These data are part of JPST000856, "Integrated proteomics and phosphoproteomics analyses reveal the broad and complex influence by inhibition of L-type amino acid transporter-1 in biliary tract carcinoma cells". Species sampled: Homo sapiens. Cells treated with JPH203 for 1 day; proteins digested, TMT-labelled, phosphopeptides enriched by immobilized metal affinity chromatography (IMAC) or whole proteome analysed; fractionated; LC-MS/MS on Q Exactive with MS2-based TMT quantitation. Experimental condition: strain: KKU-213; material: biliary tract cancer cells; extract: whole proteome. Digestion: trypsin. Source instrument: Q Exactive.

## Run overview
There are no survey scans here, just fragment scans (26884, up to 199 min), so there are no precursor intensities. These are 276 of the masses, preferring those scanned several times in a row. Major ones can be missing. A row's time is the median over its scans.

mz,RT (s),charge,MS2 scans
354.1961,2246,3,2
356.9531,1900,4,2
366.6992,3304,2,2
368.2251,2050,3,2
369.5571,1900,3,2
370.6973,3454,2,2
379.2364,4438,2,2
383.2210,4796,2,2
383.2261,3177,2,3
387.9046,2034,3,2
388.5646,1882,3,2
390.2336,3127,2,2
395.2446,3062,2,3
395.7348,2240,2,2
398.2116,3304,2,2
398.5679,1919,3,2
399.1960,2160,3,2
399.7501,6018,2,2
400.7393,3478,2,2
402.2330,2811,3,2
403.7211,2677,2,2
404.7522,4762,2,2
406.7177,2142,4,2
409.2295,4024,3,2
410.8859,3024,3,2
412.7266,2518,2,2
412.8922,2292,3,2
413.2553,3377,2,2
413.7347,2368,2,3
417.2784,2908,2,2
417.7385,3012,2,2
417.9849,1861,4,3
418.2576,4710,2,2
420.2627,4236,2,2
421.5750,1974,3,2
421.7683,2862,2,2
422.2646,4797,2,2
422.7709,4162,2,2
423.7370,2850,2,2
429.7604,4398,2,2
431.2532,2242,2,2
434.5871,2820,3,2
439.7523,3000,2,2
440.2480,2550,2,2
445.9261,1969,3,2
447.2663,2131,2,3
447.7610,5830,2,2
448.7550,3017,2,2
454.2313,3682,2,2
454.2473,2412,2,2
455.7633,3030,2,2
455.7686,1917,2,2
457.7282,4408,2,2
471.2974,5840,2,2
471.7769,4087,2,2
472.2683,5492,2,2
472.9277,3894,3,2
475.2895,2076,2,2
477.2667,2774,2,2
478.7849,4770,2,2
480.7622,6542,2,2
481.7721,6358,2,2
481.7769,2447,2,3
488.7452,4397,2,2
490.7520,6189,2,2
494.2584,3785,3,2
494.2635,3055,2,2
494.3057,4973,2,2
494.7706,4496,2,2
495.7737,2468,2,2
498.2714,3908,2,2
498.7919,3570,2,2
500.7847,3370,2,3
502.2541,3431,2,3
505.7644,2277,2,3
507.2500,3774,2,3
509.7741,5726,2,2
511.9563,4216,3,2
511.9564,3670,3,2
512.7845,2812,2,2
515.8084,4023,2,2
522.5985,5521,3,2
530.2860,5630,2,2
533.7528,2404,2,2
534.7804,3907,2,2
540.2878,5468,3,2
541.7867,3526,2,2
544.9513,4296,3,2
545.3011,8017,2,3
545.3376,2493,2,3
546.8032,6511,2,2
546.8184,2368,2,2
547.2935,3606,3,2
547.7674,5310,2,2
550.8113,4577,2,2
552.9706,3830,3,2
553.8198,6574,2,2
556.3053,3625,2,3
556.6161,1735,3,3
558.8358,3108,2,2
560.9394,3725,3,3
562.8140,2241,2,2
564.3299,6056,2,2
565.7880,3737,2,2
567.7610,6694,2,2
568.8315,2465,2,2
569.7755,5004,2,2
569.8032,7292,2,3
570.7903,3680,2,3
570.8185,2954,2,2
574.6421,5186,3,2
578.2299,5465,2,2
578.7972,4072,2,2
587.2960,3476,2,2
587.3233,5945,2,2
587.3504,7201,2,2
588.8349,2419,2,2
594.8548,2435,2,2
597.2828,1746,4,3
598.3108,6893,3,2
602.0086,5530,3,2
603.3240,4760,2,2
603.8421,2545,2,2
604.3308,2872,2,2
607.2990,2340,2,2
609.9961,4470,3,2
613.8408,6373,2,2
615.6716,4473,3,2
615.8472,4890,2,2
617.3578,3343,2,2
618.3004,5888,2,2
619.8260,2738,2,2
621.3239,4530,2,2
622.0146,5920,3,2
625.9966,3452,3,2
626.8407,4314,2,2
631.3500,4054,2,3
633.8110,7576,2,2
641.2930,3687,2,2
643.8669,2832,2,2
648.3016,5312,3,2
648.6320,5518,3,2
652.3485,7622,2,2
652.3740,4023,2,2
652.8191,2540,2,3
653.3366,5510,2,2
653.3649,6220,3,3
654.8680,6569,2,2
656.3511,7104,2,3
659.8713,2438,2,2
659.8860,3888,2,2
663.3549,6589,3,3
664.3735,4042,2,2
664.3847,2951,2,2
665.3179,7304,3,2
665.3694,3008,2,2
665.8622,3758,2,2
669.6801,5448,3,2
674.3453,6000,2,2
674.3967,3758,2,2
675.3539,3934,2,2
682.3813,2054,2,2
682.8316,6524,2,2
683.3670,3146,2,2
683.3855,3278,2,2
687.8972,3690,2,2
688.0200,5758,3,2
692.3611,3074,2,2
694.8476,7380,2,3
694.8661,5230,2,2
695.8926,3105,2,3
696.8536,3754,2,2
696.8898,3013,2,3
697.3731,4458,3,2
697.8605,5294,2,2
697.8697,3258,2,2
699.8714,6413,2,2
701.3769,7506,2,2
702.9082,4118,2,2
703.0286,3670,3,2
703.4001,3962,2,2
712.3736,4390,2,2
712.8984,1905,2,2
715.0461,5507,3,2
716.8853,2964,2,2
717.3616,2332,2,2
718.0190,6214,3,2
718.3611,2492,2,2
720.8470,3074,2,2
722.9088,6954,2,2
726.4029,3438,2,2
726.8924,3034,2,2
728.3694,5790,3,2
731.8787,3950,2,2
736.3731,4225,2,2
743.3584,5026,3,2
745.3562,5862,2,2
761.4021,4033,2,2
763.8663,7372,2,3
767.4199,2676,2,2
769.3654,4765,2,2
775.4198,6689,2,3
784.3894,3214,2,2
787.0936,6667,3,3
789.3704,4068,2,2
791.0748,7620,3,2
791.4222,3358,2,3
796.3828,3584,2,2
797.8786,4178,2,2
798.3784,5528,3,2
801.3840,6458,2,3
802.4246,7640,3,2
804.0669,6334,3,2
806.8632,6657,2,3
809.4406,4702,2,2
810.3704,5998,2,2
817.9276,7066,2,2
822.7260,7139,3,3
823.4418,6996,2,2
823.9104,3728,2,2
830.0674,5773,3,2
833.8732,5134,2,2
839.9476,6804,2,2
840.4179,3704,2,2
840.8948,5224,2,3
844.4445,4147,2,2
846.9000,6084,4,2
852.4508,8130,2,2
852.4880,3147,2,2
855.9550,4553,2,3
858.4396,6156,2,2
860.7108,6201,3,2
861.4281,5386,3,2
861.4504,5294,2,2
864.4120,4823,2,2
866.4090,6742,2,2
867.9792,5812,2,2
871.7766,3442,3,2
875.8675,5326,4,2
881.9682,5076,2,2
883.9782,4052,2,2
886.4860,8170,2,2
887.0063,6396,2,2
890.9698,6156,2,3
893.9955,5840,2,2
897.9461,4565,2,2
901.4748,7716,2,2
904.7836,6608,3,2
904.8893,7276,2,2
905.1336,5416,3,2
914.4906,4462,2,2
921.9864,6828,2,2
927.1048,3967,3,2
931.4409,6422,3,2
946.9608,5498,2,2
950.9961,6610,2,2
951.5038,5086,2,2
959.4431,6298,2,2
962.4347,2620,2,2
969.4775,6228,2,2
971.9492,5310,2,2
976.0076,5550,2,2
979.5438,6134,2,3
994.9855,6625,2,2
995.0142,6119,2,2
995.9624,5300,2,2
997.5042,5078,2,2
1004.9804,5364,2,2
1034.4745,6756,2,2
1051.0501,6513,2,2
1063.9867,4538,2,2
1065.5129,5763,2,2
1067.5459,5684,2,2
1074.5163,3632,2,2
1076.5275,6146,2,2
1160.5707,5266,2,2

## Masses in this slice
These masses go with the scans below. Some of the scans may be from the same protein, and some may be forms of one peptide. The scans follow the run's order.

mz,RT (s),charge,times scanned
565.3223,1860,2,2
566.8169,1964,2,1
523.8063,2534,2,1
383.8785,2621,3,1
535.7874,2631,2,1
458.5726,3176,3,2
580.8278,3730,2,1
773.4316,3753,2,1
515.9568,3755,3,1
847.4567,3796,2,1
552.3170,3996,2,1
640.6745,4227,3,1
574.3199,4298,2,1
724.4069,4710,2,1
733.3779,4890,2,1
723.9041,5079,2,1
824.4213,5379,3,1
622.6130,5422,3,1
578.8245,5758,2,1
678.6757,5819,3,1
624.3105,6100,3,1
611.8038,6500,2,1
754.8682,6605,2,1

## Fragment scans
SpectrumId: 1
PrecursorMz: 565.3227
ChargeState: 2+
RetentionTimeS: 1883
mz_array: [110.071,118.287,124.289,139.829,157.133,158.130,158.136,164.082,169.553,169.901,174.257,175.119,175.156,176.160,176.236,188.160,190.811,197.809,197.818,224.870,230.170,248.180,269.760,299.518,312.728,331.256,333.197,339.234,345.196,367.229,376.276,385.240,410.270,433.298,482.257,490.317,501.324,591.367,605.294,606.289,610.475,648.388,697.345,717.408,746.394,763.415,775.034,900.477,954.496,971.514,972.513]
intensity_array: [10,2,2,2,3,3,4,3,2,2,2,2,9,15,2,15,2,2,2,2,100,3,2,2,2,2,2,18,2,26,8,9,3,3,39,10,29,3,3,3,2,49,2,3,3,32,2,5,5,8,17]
Sequences that fit:
* (+229.16)-HN(+0.98)GTGGK(+229.16): 99%
Source protein: Peptidyl-prolyl cis-trans isomerase A (PPIA, P62937) (or a close relative)
Ions assigned: 376.276 = y1 | 433.298 = y2 | 490.317 = y3 | 591.367 = y4 | 648.388 = y5 | 763.415 = y6 | 367.229 = b1 | 482.257 = b2 | 697.345 = b5 | 746.394 = y6-NH3 | 339.234 = a1 | 110.071 = imm H | 230.170 = intact tag

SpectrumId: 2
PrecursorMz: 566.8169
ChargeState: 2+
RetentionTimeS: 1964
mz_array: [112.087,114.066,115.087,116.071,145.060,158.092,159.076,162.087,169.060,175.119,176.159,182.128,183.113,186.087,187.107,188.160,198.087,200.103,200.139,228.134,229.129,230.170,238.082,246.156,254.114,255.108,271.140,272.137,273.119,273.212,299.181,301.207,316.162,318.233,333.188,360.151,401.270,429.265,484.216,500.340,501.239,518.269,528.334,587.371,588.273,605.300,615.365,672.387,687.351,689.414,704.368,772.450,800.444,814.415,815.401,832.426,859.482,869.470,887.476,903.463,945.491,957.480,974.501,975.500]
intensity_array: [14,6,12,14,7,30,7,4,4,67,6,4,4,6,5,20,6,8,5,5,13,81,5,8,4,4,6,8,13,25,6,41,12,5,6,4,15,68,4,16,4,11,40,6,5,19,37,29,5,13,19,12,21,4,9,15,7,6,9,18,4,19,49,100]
Sequences that fit:
* (+229.16)-AQVSGQSAR: 99%
Source protein: Glycine--tRNA ligase (GARS1, P41250)
Ions assigned: 175.119 = y1 | 246.156 = y2 | 333.188 = y3 | 518.269 = y5 | 605.300 = y6 | 704.368 = y7 | 832.426 = y8 | 301.207 = b1 | 429.265 = b2 | 528.334 = b3 | 615.365 = b4 | 672.387 = b5 | 800.444 = b6 | 887.476 = b7 | 158.092 = y1-NH3 | 229.129 = y2-NH3 | 316.162 = y3-NH3 | 501.239 = y5-NH3 | 588.273 = y6-NH3 | 814.415 = y8-H2O | 815.401 = y8-NH3 | 869.470 = b7-H2O | 273.212 = a1 | 401.270 = a2 | 500.340 = a3 | 587.371 = a4 | 772.450 = a6 | 859.482 = a7 | 145.060 = internal SG | 159.076 = internal SA | 186.087 = internal GQ | 187.107 = internal VS | 200.139 = internal QV-CO | 228.134 = internal QV | 255.108 = internal SGQ-H2O | 273.119 = internal SGQ | 360.151 = internal SGQS | 112.087 = imm R-NH3 | 230.170 = intact tag

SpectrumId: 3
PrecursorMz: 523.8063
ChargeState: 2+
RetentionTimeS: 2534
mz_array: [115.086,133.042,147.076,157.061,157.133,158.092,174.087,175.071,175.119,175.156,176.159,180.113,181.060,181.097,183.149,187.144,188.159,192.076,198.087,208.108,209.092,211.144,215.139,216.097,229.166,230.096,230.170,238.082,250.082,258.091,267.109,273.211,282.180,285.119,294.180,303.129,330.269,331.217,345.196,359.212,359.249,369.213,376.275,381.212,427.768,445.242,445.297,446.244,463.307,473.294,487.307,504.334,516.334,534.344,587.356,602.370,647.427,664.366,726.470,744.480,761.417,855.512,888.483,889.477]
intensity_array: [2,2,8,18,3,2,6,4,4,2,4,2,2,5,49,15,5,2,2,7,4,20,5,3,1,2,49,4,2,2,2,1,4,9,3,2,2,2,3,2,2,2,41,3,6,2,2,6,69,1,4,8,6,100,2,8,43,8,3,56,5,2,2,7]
Sequences that fit:
* SSQPLASK(+229.16): 99%
Source protein: High mobility group protein HMG-I/HMG-Y (HMGA1, P17096)
Ions assigned: 376.275 = y1 | 463.307 = y2 | 534.344 = y3 | 647.427 = y4 | 744.480 = y5 | 175.071 = b2 | 303.129 = b3 | 359.249 = y1-NH3 | 445.297 = y2-H2O | 516.334 = y3-H2O | 726.470 = y5-H2O | 855.512 = y6-NH3 | 427.768 = y6-H2O++ | 157.061 = b2-H2O | 285.119 = b3-H2O | 147.076 = a2 | 183.149 = internal PL-CO | 198.087 = internal SQ-H2O | 211.144 = internal PL | 216.097 = internal SQ | 282.180 = internal PLA | 369.213 = internal PLAS | 230.170 = intact tag

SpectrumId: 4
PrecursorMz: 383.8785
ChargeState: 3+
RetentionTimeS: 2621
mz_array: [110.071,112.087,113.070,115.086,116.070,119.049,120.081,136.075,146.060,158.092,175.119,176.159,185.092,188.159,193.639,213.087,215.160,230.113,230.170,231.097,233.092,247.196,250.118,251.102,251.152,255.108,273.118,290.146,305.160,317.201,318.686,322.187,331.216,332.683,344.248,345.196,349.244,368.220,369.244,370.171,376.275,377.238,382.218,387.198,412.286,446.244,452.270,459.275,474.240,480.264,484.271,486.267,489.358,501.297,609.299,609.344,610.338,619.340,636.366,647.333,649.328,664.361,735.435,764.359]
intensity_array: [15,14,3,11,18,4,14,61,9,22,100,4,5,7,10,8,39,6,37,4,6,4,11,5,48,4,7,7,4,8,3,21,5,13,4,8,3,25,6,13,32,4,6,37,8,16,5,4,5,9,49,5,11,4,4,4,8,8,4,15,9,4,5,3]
Sequences that fit:
* (+229.16)-RDYVPDR: 99%
Source protein: YLP motif-containing protein 1 (YLPM1, P49750)
Ions assigned: 175.119 = y1 | 290.146 = y2 | 387.198 = y3 | 486.267 = y4 | 649.328 = y5 | 764.359 = y6 | 193.639 = b1++ | 501.297 = b2 | 251.152 = b2++ | 664.361 = b3 | 332.683 = b3++ | 382.218 = b4++ | 158.092 = y1-NH3 | 273.118 = y2-NH3 | 370.171 = y3-NH3 | 484.271 = b2-NH3 | 647.333 = b3-NH3 | 636.366 = a3 | 185.092 = internal PD-CO | 213.087 = internal PD | 112.087 = imm R-NH3 | 136.075 = imm Y | 230.170 = intact tag

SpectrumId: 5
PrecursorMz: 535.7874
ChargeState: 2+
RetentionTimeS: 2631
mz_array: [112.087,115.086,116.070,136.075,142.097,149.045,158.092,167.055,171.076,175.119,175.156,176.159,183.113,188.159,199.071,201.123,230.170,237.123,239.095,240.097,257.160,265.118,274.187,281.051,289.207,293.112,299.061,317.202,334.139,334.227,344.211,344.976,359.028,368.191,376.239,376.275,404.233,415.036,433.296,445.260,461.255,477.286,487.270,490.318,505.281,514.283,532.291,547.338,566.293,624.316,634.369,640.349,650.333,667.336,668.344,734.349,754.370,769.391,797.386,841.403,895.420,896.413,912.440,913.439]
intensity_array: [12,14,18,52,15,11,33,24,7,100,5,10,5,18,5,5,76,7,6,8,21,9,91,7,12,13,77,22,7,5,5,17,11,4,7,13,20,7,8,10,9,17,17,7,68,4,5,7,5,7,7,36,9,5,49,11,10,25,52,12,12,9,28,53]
Sequences that fit:
* (+229.16)-SSTYEVR: 99%
Source protein: Ubiquitin-like protein ISG15 (ISG15, P05161)
Ions assigned: 175.119 = y1 | 274.187 = y2 | 566.293 = y4 | 667.336 = y5 | 754.370 = y6 | 317.202 = b1 | 404.233 = b2 | 505.281 = b3 | 668.344 = b4 | 797.386 = b5 | 158.092 = y1-NH3 | 257.160 = y2-NH3 | 487.270 = b3-H2O | 650.333 = b4-H2O | 289.207 = a1 | 376.239 = a2 | 477.286 = a3 | 640.349 = a4 | 769.391 = a5 | 237.123 = internal TY-CO | 265.118 = internal TY | 293.112 = internal YE | 112.087 = imm R-NH3 | 136.075 = imm Y | 230.170 = intact tag

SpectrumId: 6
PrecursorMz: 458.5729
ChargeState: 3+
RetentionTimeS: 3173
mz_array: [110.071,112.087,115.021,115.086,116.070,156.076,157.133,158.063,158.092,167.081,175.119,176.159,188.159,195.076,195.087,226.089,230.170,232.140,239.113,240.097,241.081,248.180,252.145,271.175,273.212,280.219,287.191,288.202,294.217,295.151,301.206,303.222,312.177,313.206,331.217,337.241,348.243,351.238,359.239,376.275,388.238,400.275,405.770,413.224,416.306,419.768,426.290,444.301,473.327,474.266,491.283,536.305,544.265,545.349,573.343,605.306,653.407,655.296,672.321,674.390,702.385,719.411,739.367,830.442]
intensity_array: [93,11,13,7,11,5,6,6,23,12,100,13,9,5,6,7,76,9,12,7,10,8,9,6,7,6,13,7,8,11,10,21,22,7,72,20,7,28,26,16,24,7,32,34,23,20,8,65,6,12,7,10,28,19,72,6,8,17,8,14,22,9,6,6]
Sequences that fit:
* (+229.16)-TIEEQMTHR: 99%
Source protein: Isoform 3 of Dystonin (DST, Q03001-3)
Ions assigned: 175.119 = y1 | 312.177 = y2 | 413.224 = y3 | 544.265 = y4 | 672.321 = y5 | 331.217 = b1 | 444.301 = b2 | 573.343 = b3 | 702.385 = b4 | 830.442 = b5 | 158.092 = y1-NH3 | 295.151 = y2-NH3 | 655.296 = y5-NH3 | 426.290 = b2-H2O | 303.222 = a1 | 416.306 = a2 | 545.349 = a3 | 674.390 = a4 | 239.113 = internal TH | 110.071 = imm H | 112.087 = imm R-NH3 | 230.170 = intact tag

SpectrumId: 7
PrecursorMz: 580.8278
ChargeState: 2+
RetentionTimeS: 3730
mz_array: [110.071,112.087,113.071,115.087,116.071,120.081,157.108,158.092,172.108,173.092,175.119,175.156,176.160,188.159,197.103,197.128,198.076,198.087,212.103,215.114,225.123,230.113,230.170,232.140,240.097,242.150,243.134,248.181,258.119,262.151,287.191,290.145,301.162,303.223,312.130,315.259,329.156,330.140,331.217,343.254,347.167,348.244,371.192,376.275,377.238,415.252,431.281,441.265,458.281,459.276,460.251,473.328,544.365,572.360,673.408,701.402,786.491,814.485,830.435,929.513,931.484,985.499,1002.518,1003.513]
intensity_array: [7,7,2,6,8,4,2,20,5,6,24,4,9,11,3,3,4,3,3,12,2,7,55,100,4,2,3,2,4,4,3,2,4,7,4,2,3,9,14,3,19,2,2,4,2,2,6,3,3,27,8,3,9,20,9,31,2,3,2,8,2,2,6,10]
Sequences that fit:
* (+229.16)-TQLEIN(+0.98)GR: 99%
Source protein: Muscleblind-like protein 1 (MBNL1, Q9NR56) (or a close relative)
Ions assigned: 175.119 = y1 | 232.140 = y2 | 347.167 = y3 | 460.251 = y4 | 830.435 = y7 | 331.217 = b1 | 459.276 = b2 | 572.360 = b3 | 701.402 = b4 | 814.485 = b5 | 929.513 = b6 | 157.108 = y1-H2O | 158.092 = y1-NH3 | 215.114 = y2-NH3 | 329.156 = y3-H2O | 330.140 = y3-NH3 | 441.265 = b2-H2O | 303.223 = a1 | 431.281 = a2 | 544.365 = a3 | 673.408 = a4 | 786.491 = a5 | 225.123 = internal LE-H2O | 242.150 = internal QL | 243.134 = internal LE | 371.192 = internal QLE | 112.087 = imm R-NH3 | 230.170 = intact tag

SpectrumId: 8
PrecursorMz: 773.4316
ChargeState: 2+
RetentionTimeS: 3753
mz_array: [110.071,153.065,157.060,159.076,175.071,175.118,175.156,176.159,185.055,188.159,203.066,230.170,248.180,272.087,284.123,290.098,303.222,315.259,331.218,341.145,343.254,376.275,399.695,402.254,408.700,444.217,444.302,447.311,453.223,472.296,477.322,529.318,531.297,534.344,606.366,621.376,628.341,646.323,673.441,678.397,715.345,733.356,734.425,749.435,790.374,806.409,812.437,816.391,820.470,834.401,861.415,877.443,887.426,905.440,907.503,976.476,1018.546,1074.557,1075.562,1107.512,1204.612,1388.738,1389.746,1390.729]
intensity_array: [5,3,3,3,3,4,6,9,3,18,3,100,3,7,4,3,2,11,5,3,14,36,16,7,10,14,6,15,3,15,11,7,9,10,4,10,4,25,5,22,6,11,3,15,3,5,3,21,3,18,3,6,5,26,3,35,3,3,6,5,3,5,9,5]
Sequences that fit:
* (+229.16)-LEGPGEQETK(+229.16): 99%
Source protein: Equilibrative nucleoside transporter 1 (SLC29A1, Q99808)
Ions assigned: 376.275 = y1 | 477.322 = y2 | 606.366 = y3 | 734.425 = y4 | 1074.557 = y8 | 343.254 = b1 | 472.296 = b2 | 529.318 = b3 | 812.437 = b6 | 315.259 = a1 | 444.302 = a2 | 230.170 = intact tag

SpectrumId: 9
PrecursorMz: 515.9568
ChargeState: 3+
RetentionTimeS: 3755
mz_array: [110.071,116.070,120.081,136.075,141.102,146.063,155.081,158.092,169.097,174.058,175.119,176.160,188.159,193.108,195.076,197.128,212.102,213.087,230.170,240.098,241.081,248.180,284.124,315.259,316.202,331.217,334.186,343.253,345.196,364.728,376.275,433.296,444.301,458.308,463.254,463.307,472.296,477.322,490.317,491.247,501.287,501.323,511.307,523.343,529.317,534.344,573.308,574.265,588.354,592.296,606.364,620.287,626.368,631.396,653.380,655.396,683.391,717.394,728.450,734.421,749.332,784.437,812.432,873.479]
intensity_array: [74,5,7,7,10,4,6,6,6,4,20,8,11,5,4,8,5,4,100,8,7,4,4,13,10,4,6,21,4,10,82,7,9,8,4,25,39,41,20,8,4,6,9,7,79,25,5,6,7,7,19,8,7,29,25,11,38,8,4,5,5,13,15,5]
Same neutral mass as scan 8, in a different charge state and at about the same time. Recurring here: scan 8's b1, b2, b3, b6, y1, y2, y3 and y4.
Sequences that fit:
* (+229.16)-LEGPGEQETK(+229.16): 99%
Source protein: Equilibrative nucleoside transporter 1 (SLC29A1, Q99808)
Ions assigned: 376.275 = y1 | 477.322 = y2 | 606.364 = y3 | 734.421 = y4 | 343.253 = b1 | 472.296 = b2 | 529.317 = b3 | 626.368 = b4 | 683.391 = b5 | 812.432 = b6 | 588.354 = y3-H2O | 717.394 = y4-NH3 | 511.307 = b3-H2O | 315.259 = a1 | 444.301 = a2 | 501.323 = a3 | 655.396 = a5 | 784.437 = a6 | 155.081 = internal GP | 212.102 = internal GPG | 284.124 = internal EGP | 230.170 = intact tag

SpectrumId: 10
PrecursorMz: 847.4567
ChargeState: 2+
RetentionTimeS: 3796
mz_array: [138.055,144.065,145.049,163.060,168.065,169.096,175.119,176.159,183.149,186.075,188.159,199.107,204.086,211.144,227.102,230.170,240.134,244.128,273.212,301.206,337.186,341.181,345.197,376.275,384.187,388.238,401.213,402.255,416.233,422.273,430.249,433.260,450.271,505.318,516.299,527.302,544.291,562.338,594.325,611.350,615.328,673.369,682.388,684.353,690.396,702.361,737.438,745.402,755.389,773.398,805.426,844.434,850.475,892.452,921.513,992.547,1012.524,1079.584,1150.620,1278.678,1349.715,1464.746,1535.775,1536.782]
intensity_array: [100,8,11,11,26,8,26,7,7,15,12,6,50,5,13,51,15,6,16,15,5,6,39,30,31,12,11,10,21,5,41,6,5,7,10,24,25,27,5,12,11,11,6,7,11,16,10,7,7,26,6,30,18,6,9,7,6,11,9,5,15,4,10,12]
Sequences that fit:
* (+229.16)-DAQASAAPAAPLPER: 99%
Source protein: Equilibrative nucleoside transporter 1 (SLC29A1, Q99808)
Ions assigned: 175.119 = y1 | 401.213 = y3 | 611.350 = y5 | 682.388 = y6 | 850.475 = y8 | 921.513 = y9 | 992.547 = y10 | 1079.584 = y11 | 1150.620 = y12 | 1278.678 = y13 | 1349.715 = y14 | 345.197 = b1 | 416.233 = b2 | 544.291 = b3 | 615.328 = b4 | 702.361 = b5 | 773.398 = b6 | 844.434 = b7 | 1012.524 = b9 | 384.187 = y3-NH3 | 594.325 = y5-NH3 | 684.353 = b5-H2O | 755.389 = b6-H2O | 388.238 = a2 | 516.299 = a3 | 745.402 = a6 | 240.134 = internal AAP | 337.186 = internal PAAP | 450.271 = internal PAAPL | 230.170 = intact tag

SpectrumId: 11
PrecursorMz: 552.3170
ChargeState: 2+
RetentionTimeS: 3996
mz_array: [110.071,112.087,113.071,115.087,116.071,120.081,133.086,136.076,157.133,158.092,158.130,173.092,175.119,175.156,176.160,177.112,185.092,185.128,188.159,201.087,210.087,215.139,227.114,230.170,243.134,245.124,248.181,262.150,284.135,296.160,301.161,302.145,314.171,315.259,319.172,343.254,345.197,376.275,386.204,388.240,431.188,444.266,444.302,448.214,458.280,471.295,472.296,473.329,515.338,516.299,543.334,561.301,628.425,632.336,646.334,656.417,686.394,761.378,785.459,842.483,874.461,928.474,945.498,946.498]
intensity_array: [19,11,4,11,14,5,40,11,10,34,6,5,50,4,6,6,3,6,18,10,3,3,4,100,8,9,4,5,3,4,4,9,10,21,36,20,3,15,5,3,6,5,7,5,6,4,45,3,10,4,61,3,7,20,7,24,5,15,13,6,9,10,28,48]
Sequences that fit:
* (+229.16)-IEAIEGSR: 99%
Source protein: Ubiquitin carboxyl-terminal hydrolase 11 (USP11, P51784)
Ions assigned: 175.119 = y1 | 262.150 = y2 | 319.172 = y3 | 448.214 = y4 | 561.301 = y5 | 632.336 = y6 | 761.378 = y7 | 343.254 = b1 | 472.296 = b2 | 543.334 = b3 | 656.417 = b4 | 785.459 = b5 | 842.483 = b6 | 158.092 = y1-NH3 | 245.124 = y2-NH3 | 301.161 = y3-H2O | 302.145 = y3-NH3 | 431.188 = y4-NH3 | 315.259 = a1 | 444.302 = a2 | 515.338 = a3 | 628.425 = a4 | 157.133 = internal AI-CO | 173.092 = internal EA-CO | 185.128 = internal AI | 201.087 = internal EA | 215.139 = internal IE-CO | 243.134 = internal IE | 296.160 = internal EAI-H2O | 314.171 = internal EAI | 112.087 = imm R-NH3 | 230.170 = intact tag

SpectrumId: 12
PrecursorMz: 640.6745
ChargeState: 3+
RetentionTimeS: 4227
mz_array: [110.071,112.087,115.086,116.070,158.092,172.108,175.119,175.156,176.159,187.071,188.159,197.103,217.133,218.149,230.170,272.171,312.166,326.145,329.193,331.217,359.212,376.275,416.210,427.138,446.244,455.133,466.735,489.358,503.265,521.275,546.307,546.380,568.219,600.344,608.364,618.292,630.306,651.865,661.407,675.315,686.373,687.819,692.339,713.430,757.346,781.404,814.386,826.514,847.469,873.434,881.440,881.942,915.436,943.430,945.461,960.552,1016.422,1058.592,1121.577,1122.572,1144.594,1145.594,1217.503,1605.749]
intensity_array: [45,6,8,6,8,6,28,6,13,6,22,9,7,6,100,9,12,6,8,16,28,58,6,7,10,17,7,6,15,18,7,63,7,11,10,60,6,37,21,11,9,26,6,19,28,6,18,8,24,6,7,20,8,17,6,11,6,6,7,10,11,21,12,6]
Sequences that fit:
* (+229.16)-ESGN(+0.98)GRELGEDGLK(+229.16): 99%
Source protein: Aldehyde dehydrogenase X, mitochondrial (ALDH1B1, P30837)
Ions assigned: 376.275 = y1 | 489.358 = y2 | 546.380 = y3 | 661.407 = y4 | 847.469 = y6 | 960.552 = y7 | 651.865 = y10++ | 781.404 = y13++ | 359.212 = b1 | 446.244 = b2 | 503.265 = b3 | 618.292 = b4 | 675.315 = b5 | 416.210 = b6++ | 630.306 = b10++ | 687.819 = b11++ | 814.386 = b6-NH3 | 943.430 = b7-NH3 | 331.217 = a1 | 187.071 = internal GE | 112.087 = imm R-NH3 | 230.170 = intact tag

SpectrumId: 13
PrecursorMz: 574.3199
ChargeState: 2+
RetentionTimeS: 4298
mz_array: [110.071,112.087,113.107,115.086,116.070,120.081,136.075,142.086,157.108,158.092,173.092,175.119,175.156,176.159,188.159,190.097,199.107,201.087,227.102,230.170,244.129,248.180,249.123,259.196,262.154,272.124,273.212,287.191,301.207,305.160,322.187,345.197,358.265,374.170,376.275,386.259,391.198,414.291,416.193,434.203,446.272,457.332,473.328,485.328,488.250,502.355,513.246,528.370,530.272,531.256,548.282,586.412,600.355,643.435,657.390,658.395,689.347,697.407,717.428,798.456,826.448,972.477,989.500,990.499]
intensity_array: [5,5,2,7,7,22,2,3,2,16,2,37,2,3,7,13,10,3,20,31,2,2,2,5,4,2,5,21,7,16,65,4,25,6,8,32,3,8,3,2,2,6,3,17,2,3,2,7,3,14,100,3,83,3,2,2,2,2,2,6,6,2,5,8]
Sequences that fit:
* (+229.16)-GVVDPEFR: 99%
Source protein: Isoform 3 of Dystonin (DST, Q03001-3)
Ions assigned: 175.119 = y1 | 322.187 = y2 | 548.282 = y4 | 287.191 = b1 | 386.259 = b2 | 485.328 = b3 | 600.355 = b4 | 697.407 = b5 | 826.448 = b6 | 157.108 = y1-H2O | 158.092 = y1-NH3 | 305.160 = y2-NH3 | 434.203 = y3-NH3 | 530.272 = y4-H2O | 531.256 = y4-NH3 | 259.196 = a1 | 358.265 = a2 | 457.332 = a3 | 798.456 = a6 | 199.107 = internal PE-CO | 227.102 = internal PE | 374.170 = internal PEF | 112.087 = imm R-NH3 | 120.081 = imm F | 230.170 = intact tag

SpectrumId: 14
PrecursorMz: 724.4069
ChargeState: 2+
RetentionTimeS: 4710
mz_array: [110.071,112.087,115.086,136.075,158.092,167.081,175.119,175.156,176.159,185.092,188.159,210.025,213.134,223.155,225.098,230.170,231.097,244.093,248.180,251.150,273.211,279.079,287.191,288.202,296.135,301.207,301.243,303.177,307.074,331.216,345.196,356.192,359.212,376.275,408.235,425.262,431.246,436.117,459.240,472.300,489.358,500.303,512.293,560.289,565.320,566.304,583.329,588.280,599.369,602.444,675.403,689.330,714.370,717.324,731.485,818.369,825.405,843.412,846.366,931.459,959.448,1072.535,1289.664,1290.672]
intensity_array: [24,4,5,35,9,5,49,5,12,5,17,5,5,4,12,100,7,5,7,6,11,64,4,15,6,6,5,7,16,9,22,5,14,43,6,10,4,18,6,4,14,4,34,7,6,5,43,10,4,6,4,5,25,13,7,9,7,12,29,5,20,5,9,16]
Sequences that fit:
* (+229.16)-DNEEELLK(+229.16): 99%
Source protein: Isoform 3 of Dystonin (DST, Q03001-3)
Ions assigned: 376.275 = y1 | 489.358 = y2 | 602.444 = y3 | 731.485 = y4 | 345.196 = b1 | 459.240 = b2 | 588.280 = b3 | 717.324 = b4 | 846.366 = b5 | 959.448 = b6 | 1072.535 = b7 | 431.246 = a2 | 560.289 = a3 | 689.330 = a4 | 818.369 = a5 | 931.459 = a6 | 230.170 = intact tag

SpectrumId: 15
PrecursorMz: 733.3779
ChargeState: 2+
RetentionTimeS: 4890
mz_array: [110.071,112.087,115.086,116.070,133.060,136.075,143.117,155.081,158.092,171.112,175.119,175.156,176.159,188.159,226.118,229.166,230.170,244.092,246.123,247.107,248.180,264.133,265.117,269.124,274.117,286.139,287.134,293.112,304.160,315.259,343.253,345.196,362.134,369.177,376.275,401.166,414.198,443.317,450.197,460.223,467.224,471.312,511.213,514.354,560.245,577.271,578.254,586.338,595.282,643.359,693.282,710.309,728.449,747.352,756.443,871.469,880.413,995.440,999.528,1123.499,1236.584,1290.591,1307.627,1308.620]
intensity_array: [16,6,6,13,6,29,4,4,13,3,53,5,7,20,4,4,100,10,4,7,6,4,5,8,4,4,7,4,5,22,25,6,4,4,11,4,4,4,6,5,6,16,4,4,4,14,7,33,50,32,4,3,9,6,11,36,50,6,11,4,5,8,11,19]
Sequences that fit:
* (+229.16)-LQDGLDQYER: 99%
Source protein: Armadillo-like helical domain-containing protein 3 (ARMH3, Q5T2E6)
Ions assigned: 175.119 = y1 | 304.160 = y2 | 467.224 = y3 | 595.282 = y4 | 710.309 = y5 | 880.413 = y7 | 995.440 = y8 | 1123.499 = y9 | 343.253 = b1 | 471.312 = b2 | 586.338 = b3 | 643.359 = b4 | 756.443 = b5 | 871.469 = b6 | 999.528 = b7 | 158.092 = y1-NH3 | 287.134 = y2-NH3 | 450.197 = y3-NH3 | 577.271 = y4-H2O | 578.254 = y4-NH3 | 693.282 = y5-NH3 | 315.259 = a1 | 443.317 = a2 | 728.449 = a5 | 143.117 = internal GL-CO | 171.112 = internal GL | 244.092 = internal QD | 265.117 = internal YE-CO | 286.139 = internal DGL | 293.112 = internal YE | 401.166 = internal DGLD | 414.198 = internal QDGL | 112.087 = imm R-NH3 | 136.075 = imm Y | 230.170 = intact tag

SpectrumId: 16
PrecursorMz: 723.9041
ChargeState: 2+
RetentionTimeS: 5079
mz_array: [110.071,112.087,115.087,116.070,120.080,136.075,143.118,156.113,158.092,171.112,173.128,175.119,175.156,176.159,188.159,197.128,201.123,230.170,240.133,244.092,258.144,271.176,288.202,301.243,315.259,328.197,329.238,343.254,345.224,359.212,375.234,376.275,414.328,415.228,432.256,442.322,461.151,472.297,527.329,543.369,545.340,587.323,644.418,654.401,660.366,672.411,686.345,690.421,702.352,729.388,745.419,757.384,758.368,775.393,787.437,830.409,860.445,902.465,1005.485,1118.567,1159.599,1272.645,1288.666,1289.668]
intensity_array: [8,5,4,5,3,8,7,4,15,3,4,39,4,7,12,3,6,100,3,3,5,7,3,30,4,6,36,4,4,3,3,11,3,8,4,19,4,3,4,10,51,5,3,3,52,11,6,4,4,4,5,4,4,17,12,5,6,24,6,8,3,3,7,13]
Sequences that fit:
* (+229.16)-VITEN(+0.98)DISGIR: 99%
Source protein: Isoform 3 of Dystonin (DST, Q03001-3)
Ions assigned: 175.119 = y1 | 288.202 = y2 | 345.224 = y3 | 432.256 = y4 | 545.340 = y5 | 660.366 = y6 | 775.393 = y7 | 1005.485 = y9 | 1118.567 = y10 | 329.238 = b1 | 442.322 = b2 | 543.369 = b3 | 672.411 = b4 | 787.437 = b5 | 902.465 = b6 | 1159.599 = b9 | 158.092 = y1-NH3 | 271.176 = y2-NH3 | 328.197 = y3-NH3 | 415.228 = y4-NH3 | 527.329 = y5-H2O | 757.384 = y7-H2O | 758.368 = y7-NH3 | 654.401 = b4-H2O | 301.243 = a1 | 414.328 = a2 | 644.418 = a4 | 143.118 = internal GI-CO | 171.112 = internal GI | 173.128 = internal IS-CO | 201.123 = internal IS | 240.133 = internal ISG-H2O | 258.144 = internal ISG | 461.151 = internal TEN(+0.98)D | 112.087 = imm R-NH3 | 230.170 = intact tag

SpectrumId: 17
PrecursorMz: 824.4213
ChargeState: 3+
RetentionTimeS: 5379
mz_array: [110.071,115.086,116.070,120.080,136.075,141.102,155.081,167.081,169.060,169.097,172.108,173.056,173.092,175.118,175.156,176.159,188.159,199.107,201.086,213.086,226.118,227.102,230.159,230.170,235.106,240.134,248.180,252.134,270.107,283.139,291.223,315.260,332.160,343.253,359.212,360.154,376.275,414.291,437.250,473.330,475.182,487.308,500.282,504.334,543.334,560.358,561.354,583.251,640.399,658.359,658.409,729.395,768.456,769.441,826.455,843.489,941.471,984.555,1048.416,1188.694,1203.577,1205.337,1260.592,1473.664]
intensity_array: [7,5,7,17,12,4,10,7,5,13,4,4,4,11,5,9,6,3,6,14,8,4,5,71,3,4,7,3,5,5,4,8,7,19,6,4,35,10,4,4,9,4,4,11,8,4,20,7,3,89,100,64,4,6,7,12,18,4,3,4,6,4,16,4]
Sequences that fit:
* (+229.16)-LAEDAPN(+0.98)FDGPAAEGQPGQK(+229.16): 98%
Source protein: Eukaryotic translation initiation factor 4 gamma 2 (EIF4G2, P78344)
Ions assigned: 376.275 = y1 | 504.334 = y2 | 561.354 = y3 | 658.409 = y4 | 843.489 = y6 | 343.253 = b1 | 414.291 = b2 | 543.334 = b3 | 658.359 = b4 | 729.395 = b5 | 826.455 = b6 | 941.471 = b7 | 1203.577 = b9 | 1260.592 = b10 | 487.308 = y2-NH3 | 640.399 = y4-H2O | 769.441 = y5-NH3 | 315.260 = a1 | 141.102 = internal AP-CO | 155.081 = internal GP | 169.097 = internal AP | 173.056 = internal DG | 173.092 = internal AE-CO | 201.086 = internal AE | 213.086 = internal PN(+0.98) | 226.118 = internal QP | 240.134 = internal PAA | 270.107 = internal DGP | 283.139 = internal GQP | 360.154 = internal PN(+0.98)F | 475.182 = internal PN(+0.98)FD | 120.080 = imm F | 230.170 = intact tag

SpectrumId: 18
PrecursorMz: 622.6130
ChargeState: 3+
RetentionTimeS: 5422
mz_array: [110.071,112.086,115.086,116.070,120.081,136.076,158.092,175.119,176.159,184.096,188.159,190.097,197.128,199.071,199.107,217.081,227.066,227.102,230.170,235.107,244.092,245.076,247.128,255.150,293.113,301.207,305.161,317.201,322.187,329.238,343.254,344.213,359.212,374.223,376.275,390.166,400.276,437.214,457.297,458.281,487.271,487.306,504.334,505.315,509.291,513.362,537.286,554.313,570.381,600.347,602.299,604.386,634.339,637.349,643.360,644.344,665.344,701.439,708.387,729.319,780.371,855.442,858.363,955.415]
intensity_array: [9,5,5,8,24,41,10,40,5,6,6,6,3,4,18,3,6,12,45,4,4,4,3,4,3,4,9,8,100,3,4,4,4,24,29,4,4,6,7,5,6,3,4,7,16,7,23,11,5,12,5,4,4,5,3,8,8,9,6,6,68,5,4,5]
Sequences that fit:
* (+229.16)-SGYQDMPEYEN(+0.98)FR: 99%
Source protein: Protein transport protein Sec23A (SEC23A, Q15436)
Ions assigned: 175.119 = y1 | 322.187 = y2 | 437.214 = y3 | 729.319 = y5 | 858.363 = y6 | 955.415 = y7 | 317.201 = b1 | 374.223 = b2 | 537.286 = b3 | 665.344 = b4 | 780.371 = b5 | 158.092 = y1-NH3 | 305.161 = y2-NH3 | 509.291 = a3 | 637.349 = a4 | 199.107 = internal PE-CO | 217.081 = internal EN(+0.98)-CO | 227.066 = internal EN(+0.98)-H2O | 227.102 = internal PE | 244.092 = internal QD | 245.076 = internal EN(+0.98) | 293.113 = internal EY | 390.166 = internal PEY | 112.086 = imm R-NH3 | 120.081 = imm F | 136.076 = imm Y | 230.170 = intact tag

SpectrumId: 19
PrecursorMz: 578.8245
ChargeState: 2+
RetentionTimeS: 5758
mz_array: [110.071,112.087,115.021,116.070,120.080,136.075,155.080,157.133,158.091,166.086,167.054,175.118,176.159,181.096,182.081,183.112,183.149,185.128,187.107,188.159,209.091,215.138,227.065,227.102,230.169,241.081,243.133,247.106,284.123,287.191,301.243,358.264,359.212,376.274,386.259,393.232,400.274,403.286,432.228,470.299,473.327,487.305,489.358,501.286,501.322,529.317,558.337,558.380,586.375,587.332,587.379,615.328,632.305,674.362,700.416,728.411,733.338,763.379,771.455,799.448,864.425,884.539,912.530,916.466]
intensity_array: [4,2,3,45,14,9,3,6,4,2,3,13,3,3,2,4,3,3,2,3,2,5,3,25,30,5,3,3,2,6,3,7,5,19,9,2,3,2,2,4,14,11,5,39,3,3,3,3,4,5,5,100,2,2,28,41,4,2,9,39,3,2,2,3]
Sequences that fit:
* (+229.16)-GVDNLALEP: 99%
Source protein: Small integral membrane protein 22 (SMIM22, K7EJ46)
Ions assigned: 116.070 = y1 | 287.191 = b1 | 386.259 = b2 | 501.286 = b3 | 615.328 = b4 | 728.411 = b5 | 799.448 = b6 | 912.530 = b7 | 227.102 = y2-H2O | 358.264 = a2 | 587.332 = a4 | 700.416 = a5 | 771.455 = a6 | 884.539 = a7 | 157.133 = internal LA-CO | 185.128 = internal LA | 215.138 = internal LE-CO | 243.133 = internal LE | 230.169 = intact tag

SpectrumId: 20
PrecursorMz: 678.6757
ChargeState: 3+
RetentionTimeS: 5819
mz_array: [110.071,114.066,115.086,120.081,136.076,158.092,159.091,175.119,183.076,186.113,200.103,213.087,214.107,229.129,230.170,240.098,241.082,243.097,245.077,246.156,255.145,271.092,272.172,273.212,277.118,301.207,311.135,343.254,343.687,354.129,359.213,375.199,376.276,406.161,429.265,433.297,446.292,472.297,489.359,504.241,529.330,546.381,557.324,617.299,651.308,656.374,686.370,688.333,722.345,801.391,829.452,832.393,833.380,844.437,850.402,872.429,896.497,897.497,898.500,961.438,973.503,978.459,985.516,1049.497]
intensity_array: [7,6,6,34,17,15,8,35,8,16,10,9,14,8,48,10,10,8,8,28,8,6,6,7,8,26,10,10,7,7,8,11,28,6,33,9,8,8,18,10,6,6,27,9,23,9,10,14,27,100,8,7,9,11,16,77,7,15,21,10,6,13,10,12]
Sequences that fit:
* (+229.16)-AQQEDALAQQAFEEAR: 99%
Source protein: Core-binding factor subunit beta (CBFB, Q13951)
Ions assigned: 175.119 = y1 | 246.156 = y2 | 375.199 = y3 | 504.241 = y4 | 651.308 = y5 | 722.345 = y6 | 850.402 = y7 | 978.459 = y8 | 1049.497 = y9 | 301.207 = b1 | 429.265 = b2 | 557.324 = b3 | 686.370 = b4 | 801.391 = b5 | 872.429 = b6 | 985.516 = b7 | 158.092 = y1-NH3 | 229.129 = y2-NH3 | 832.393 = y7-H2O | 833.380 = y7-NH3 | 961.438 = y8-NH3 | 273.212 = a1 | 529.330 = a3 | 844.437 = a6 | 200.103 = internal AQ | 245.077 = internal ED | 277.118 = internal FE | 406.161 = internal FEE | 120.081 = imm F | 230.170 = intact tag

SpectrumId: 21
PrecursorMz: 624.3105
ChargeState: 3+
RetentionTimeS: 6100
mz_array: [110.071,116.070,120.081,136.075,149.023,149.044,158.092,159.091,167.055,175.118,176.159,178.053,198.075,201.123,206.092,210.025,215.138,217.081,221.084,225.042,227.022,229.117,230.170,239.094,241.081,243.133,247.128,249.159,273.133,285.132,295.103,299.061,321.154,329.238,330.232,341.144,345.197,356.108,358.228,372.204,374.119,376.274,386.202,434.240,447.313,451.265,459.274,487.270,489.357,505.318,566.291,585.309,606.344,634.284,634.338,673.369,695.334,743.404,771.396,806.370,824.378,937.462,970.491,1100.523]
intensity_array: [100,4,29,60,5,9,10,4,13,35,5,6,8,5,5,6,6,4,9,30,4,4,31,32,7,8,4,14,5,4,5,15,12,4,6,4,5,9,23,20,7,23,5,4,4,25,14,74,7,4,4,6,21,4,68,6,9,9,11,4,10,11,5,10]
Sequences that fit:
* (+229.16)-QEFHYIEEDLYR: 99%
Source protein: Golgin subfamily A member 5 (GOLGA5, Q8TBA6)
Ions assigned: 175.118 = y1 | 451.265 = y3 | 566.291 = y4 | 695.334 = y5 | 824.378 = y6 | 937.462 = y7 | 1100.523 = y8 | 358.228 = b1 | 487.270 = b2 | 634.338 = b3 | 771.396 = b4 | 386.202 = b4++ | 158.092 = y1-NH3 | 321.154 = y2-NH3 | 434.240 = y3-NH3 | 806.370 = y6-H2O | 330.232 = a1 | 459.274 = a2 | 606.344 = a3 | 743.404 = a4 | 201.123 = internal DL-CO | 215.138 = internal IE-CO | 229.117 = internal DL | 243.133 = internal IE | 285.132 = internal FH | 356.108 = internal EED-H2O | 374.119 = internal EED | 110.071 = imm H | 120.081 = imm F | 136.075 = imm Y | 230.170 = intact tag

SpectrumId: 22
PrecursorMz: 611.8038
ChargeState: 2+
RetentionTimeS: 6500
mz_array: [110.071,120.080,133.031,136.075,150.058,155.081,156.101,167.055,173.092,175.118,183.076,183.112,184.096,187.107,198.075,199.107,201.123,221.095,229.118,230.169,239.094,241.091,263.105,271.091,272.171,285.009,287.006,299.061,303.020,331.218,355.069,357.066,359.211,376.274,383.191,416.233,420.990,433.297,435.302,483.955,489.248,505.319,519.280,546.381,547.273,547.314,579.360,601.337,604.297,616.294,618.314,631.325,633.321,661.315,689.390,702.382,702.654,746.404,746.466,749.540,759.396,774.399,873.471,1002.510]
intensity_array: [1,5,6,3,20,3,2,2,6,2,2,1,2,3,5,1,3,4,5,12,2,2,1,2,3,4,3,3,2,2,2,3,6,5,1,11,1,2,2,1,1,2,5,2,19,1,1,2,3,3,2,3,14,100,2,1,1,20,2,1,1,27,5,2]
Sequences that fit:
* (+229.16)-EGMNIVEAM: 99%
Source protein: Peptidyl-prolyl cis-trans isomerase A (PPIA, P62937)
Ions assigned: 150.058 = y1 | 221.095 = y2 | 359.211 = b1 | 416.233 = b2 | 547.273 = b3 | 661.315 = b4 | 774.399 = b5 | 873.471 = b6 | 1002.510 = b7 | 331.218 = a1 | 519.280 = a3 | 633.321 = a4 | 746.404 = a5 | 201.123 = internal VE-CO | 229.118 = internal VE | 230.169 = intact tag

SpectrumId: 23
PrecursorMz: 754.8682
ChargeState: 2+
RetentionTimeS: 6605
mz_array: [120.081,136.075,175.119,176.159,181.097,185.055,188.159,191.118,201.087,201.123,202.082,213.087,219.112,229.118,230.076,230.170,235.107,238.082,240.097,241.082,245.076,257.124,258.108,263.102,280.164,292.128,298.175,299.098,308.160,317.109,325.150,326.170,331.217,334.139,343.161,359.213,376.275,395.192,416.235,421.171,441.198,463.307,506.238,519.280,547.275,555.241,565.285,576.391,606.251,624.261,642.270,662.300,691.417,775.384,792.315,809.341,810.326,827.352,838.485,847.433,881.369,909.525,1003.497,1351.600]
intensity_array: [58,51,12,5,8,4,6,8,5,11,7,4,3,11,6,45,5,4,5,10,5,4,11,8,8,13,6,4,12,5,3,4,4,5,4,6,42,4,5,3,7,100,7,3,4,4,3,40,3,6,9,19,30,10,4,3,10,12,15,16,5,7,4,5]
Against scan 22, the neutral mass is about 286.13 Da heavier. The peaks in common include scan 22's b1, b2 and b3.
Sequences that fit:
* (+229.16)-EGMN(+0.98)IVEAMER: 80%
Source protein: Peptidyl-prolyl cis-trans isomerase A (PPIA, P62937), if the peptide is right
Ions assigned: 175.119 = y1 | 506.238 = y4 | 847.433 = y7 | 359.213 = b1 | 416.235 = b2 | 547.275 = b3 | 662.300 = b4 | 775.384 = b5 | 1003.497 = b7 | 331.217 = a1 | 519.280 = a3 | 230.170 = intact tag

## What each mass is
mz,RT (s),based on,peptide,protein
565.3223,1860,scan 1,(+229.16)-HN(+0.98)GTGGK(+229.16),PPIA (or a close relative)
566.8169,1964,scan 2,(+229.16)-AQVSGQSAR,GARS1
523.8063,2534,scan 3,SSQPLASK(+229.16),HMGA1
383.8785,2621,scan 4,(+229.16)-RDYVPDR,YLPM1
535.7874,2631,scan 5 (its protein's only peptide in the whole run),(+229.16)-SSTYEVR,ISG15 (rests on one peptide)
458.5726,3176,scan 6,(+229.16)-TIEEQMTHR,DST
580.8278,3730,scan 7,(+229.16)-TQLEIN(+0.98)GR,MBNL1 (or a close relative)
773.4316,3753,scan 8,(+229.16)-LEGPGEQETK(+229.16),SLC29A1
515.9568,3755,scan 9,(+229.16)-LEGPGEQETK(+229.16),SLC29A1
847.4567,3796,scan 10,(+229.16)-DAQASAAPAAPLPER,SLC29A1
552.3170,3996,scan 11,(+229.16)-IEAIEGSR,USP11
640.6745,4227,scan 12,(+229.16)-ESGN(+0.98)GRELGEDGLK(+229.16),ALDH1B1
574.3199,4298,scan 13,(+229.16)-GVVDPEFR,DST
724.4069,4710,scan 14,(+229.16)-DNEEELLK(+229.16),DST
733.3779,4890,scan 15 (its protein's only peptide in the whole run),(+229.16)-LQDGLDQYER,ARMH3 (rests on one peptide)
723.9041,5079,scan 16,(+229.16)-VITEN(+0.98)DISGIR,DST
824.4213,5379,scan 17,(+229.16)-LAEDAPN(+0.98)FDGPAAEGQPGQK(+229.16),EIF4G2
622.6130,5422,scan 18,(+229.16)-SGYQDMPEYEN(+0.98)FR,SEC23A
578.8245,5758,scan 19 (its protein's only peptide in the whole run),(+229.16)-GVDNLALEP,SMIM22 (rests on one peptide)
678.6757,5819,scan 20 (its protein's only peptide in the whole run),(+229.16)-AQQEDALAQQAFEEAR,CBFB (rests on one peptide)
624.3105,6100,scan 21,(+229.16)-QEFHYIEEDLYR,GOLGA5
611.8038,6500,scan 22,(+229.16)-EGMNIVEAM,PPIA
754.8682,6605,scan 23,(+229.16)-EGMN(+0.98)IVEAMER (uncertain),"PPIA, if the peptide is right"

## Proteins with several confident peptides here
- Scans 1 and 22: 2 peptides of Peptidyl-prolyl cis-trans isomerase A (PPIA, P62937). These scans cover residues 70-76 and 134-142 of its 165 residues. 1 of the peptides could also come from a close relative. Scan 23 may belong here too.
- Scans 6, 13, 14 and 16: 4 peptides of Isoform 3 of Dystonin (DST, Q03001-3). These scans cover residues 1282-1289, 1727-1735, 1766-1776 and 2198-2205 of its 2649 residues.
- Scans 8, 9 and 10: 2 peptides of Equilibrative nucleoside transporter 1 (SLC29A1, Q99808). These scans cover residues 59-73 and 240-249 of its 456 residues.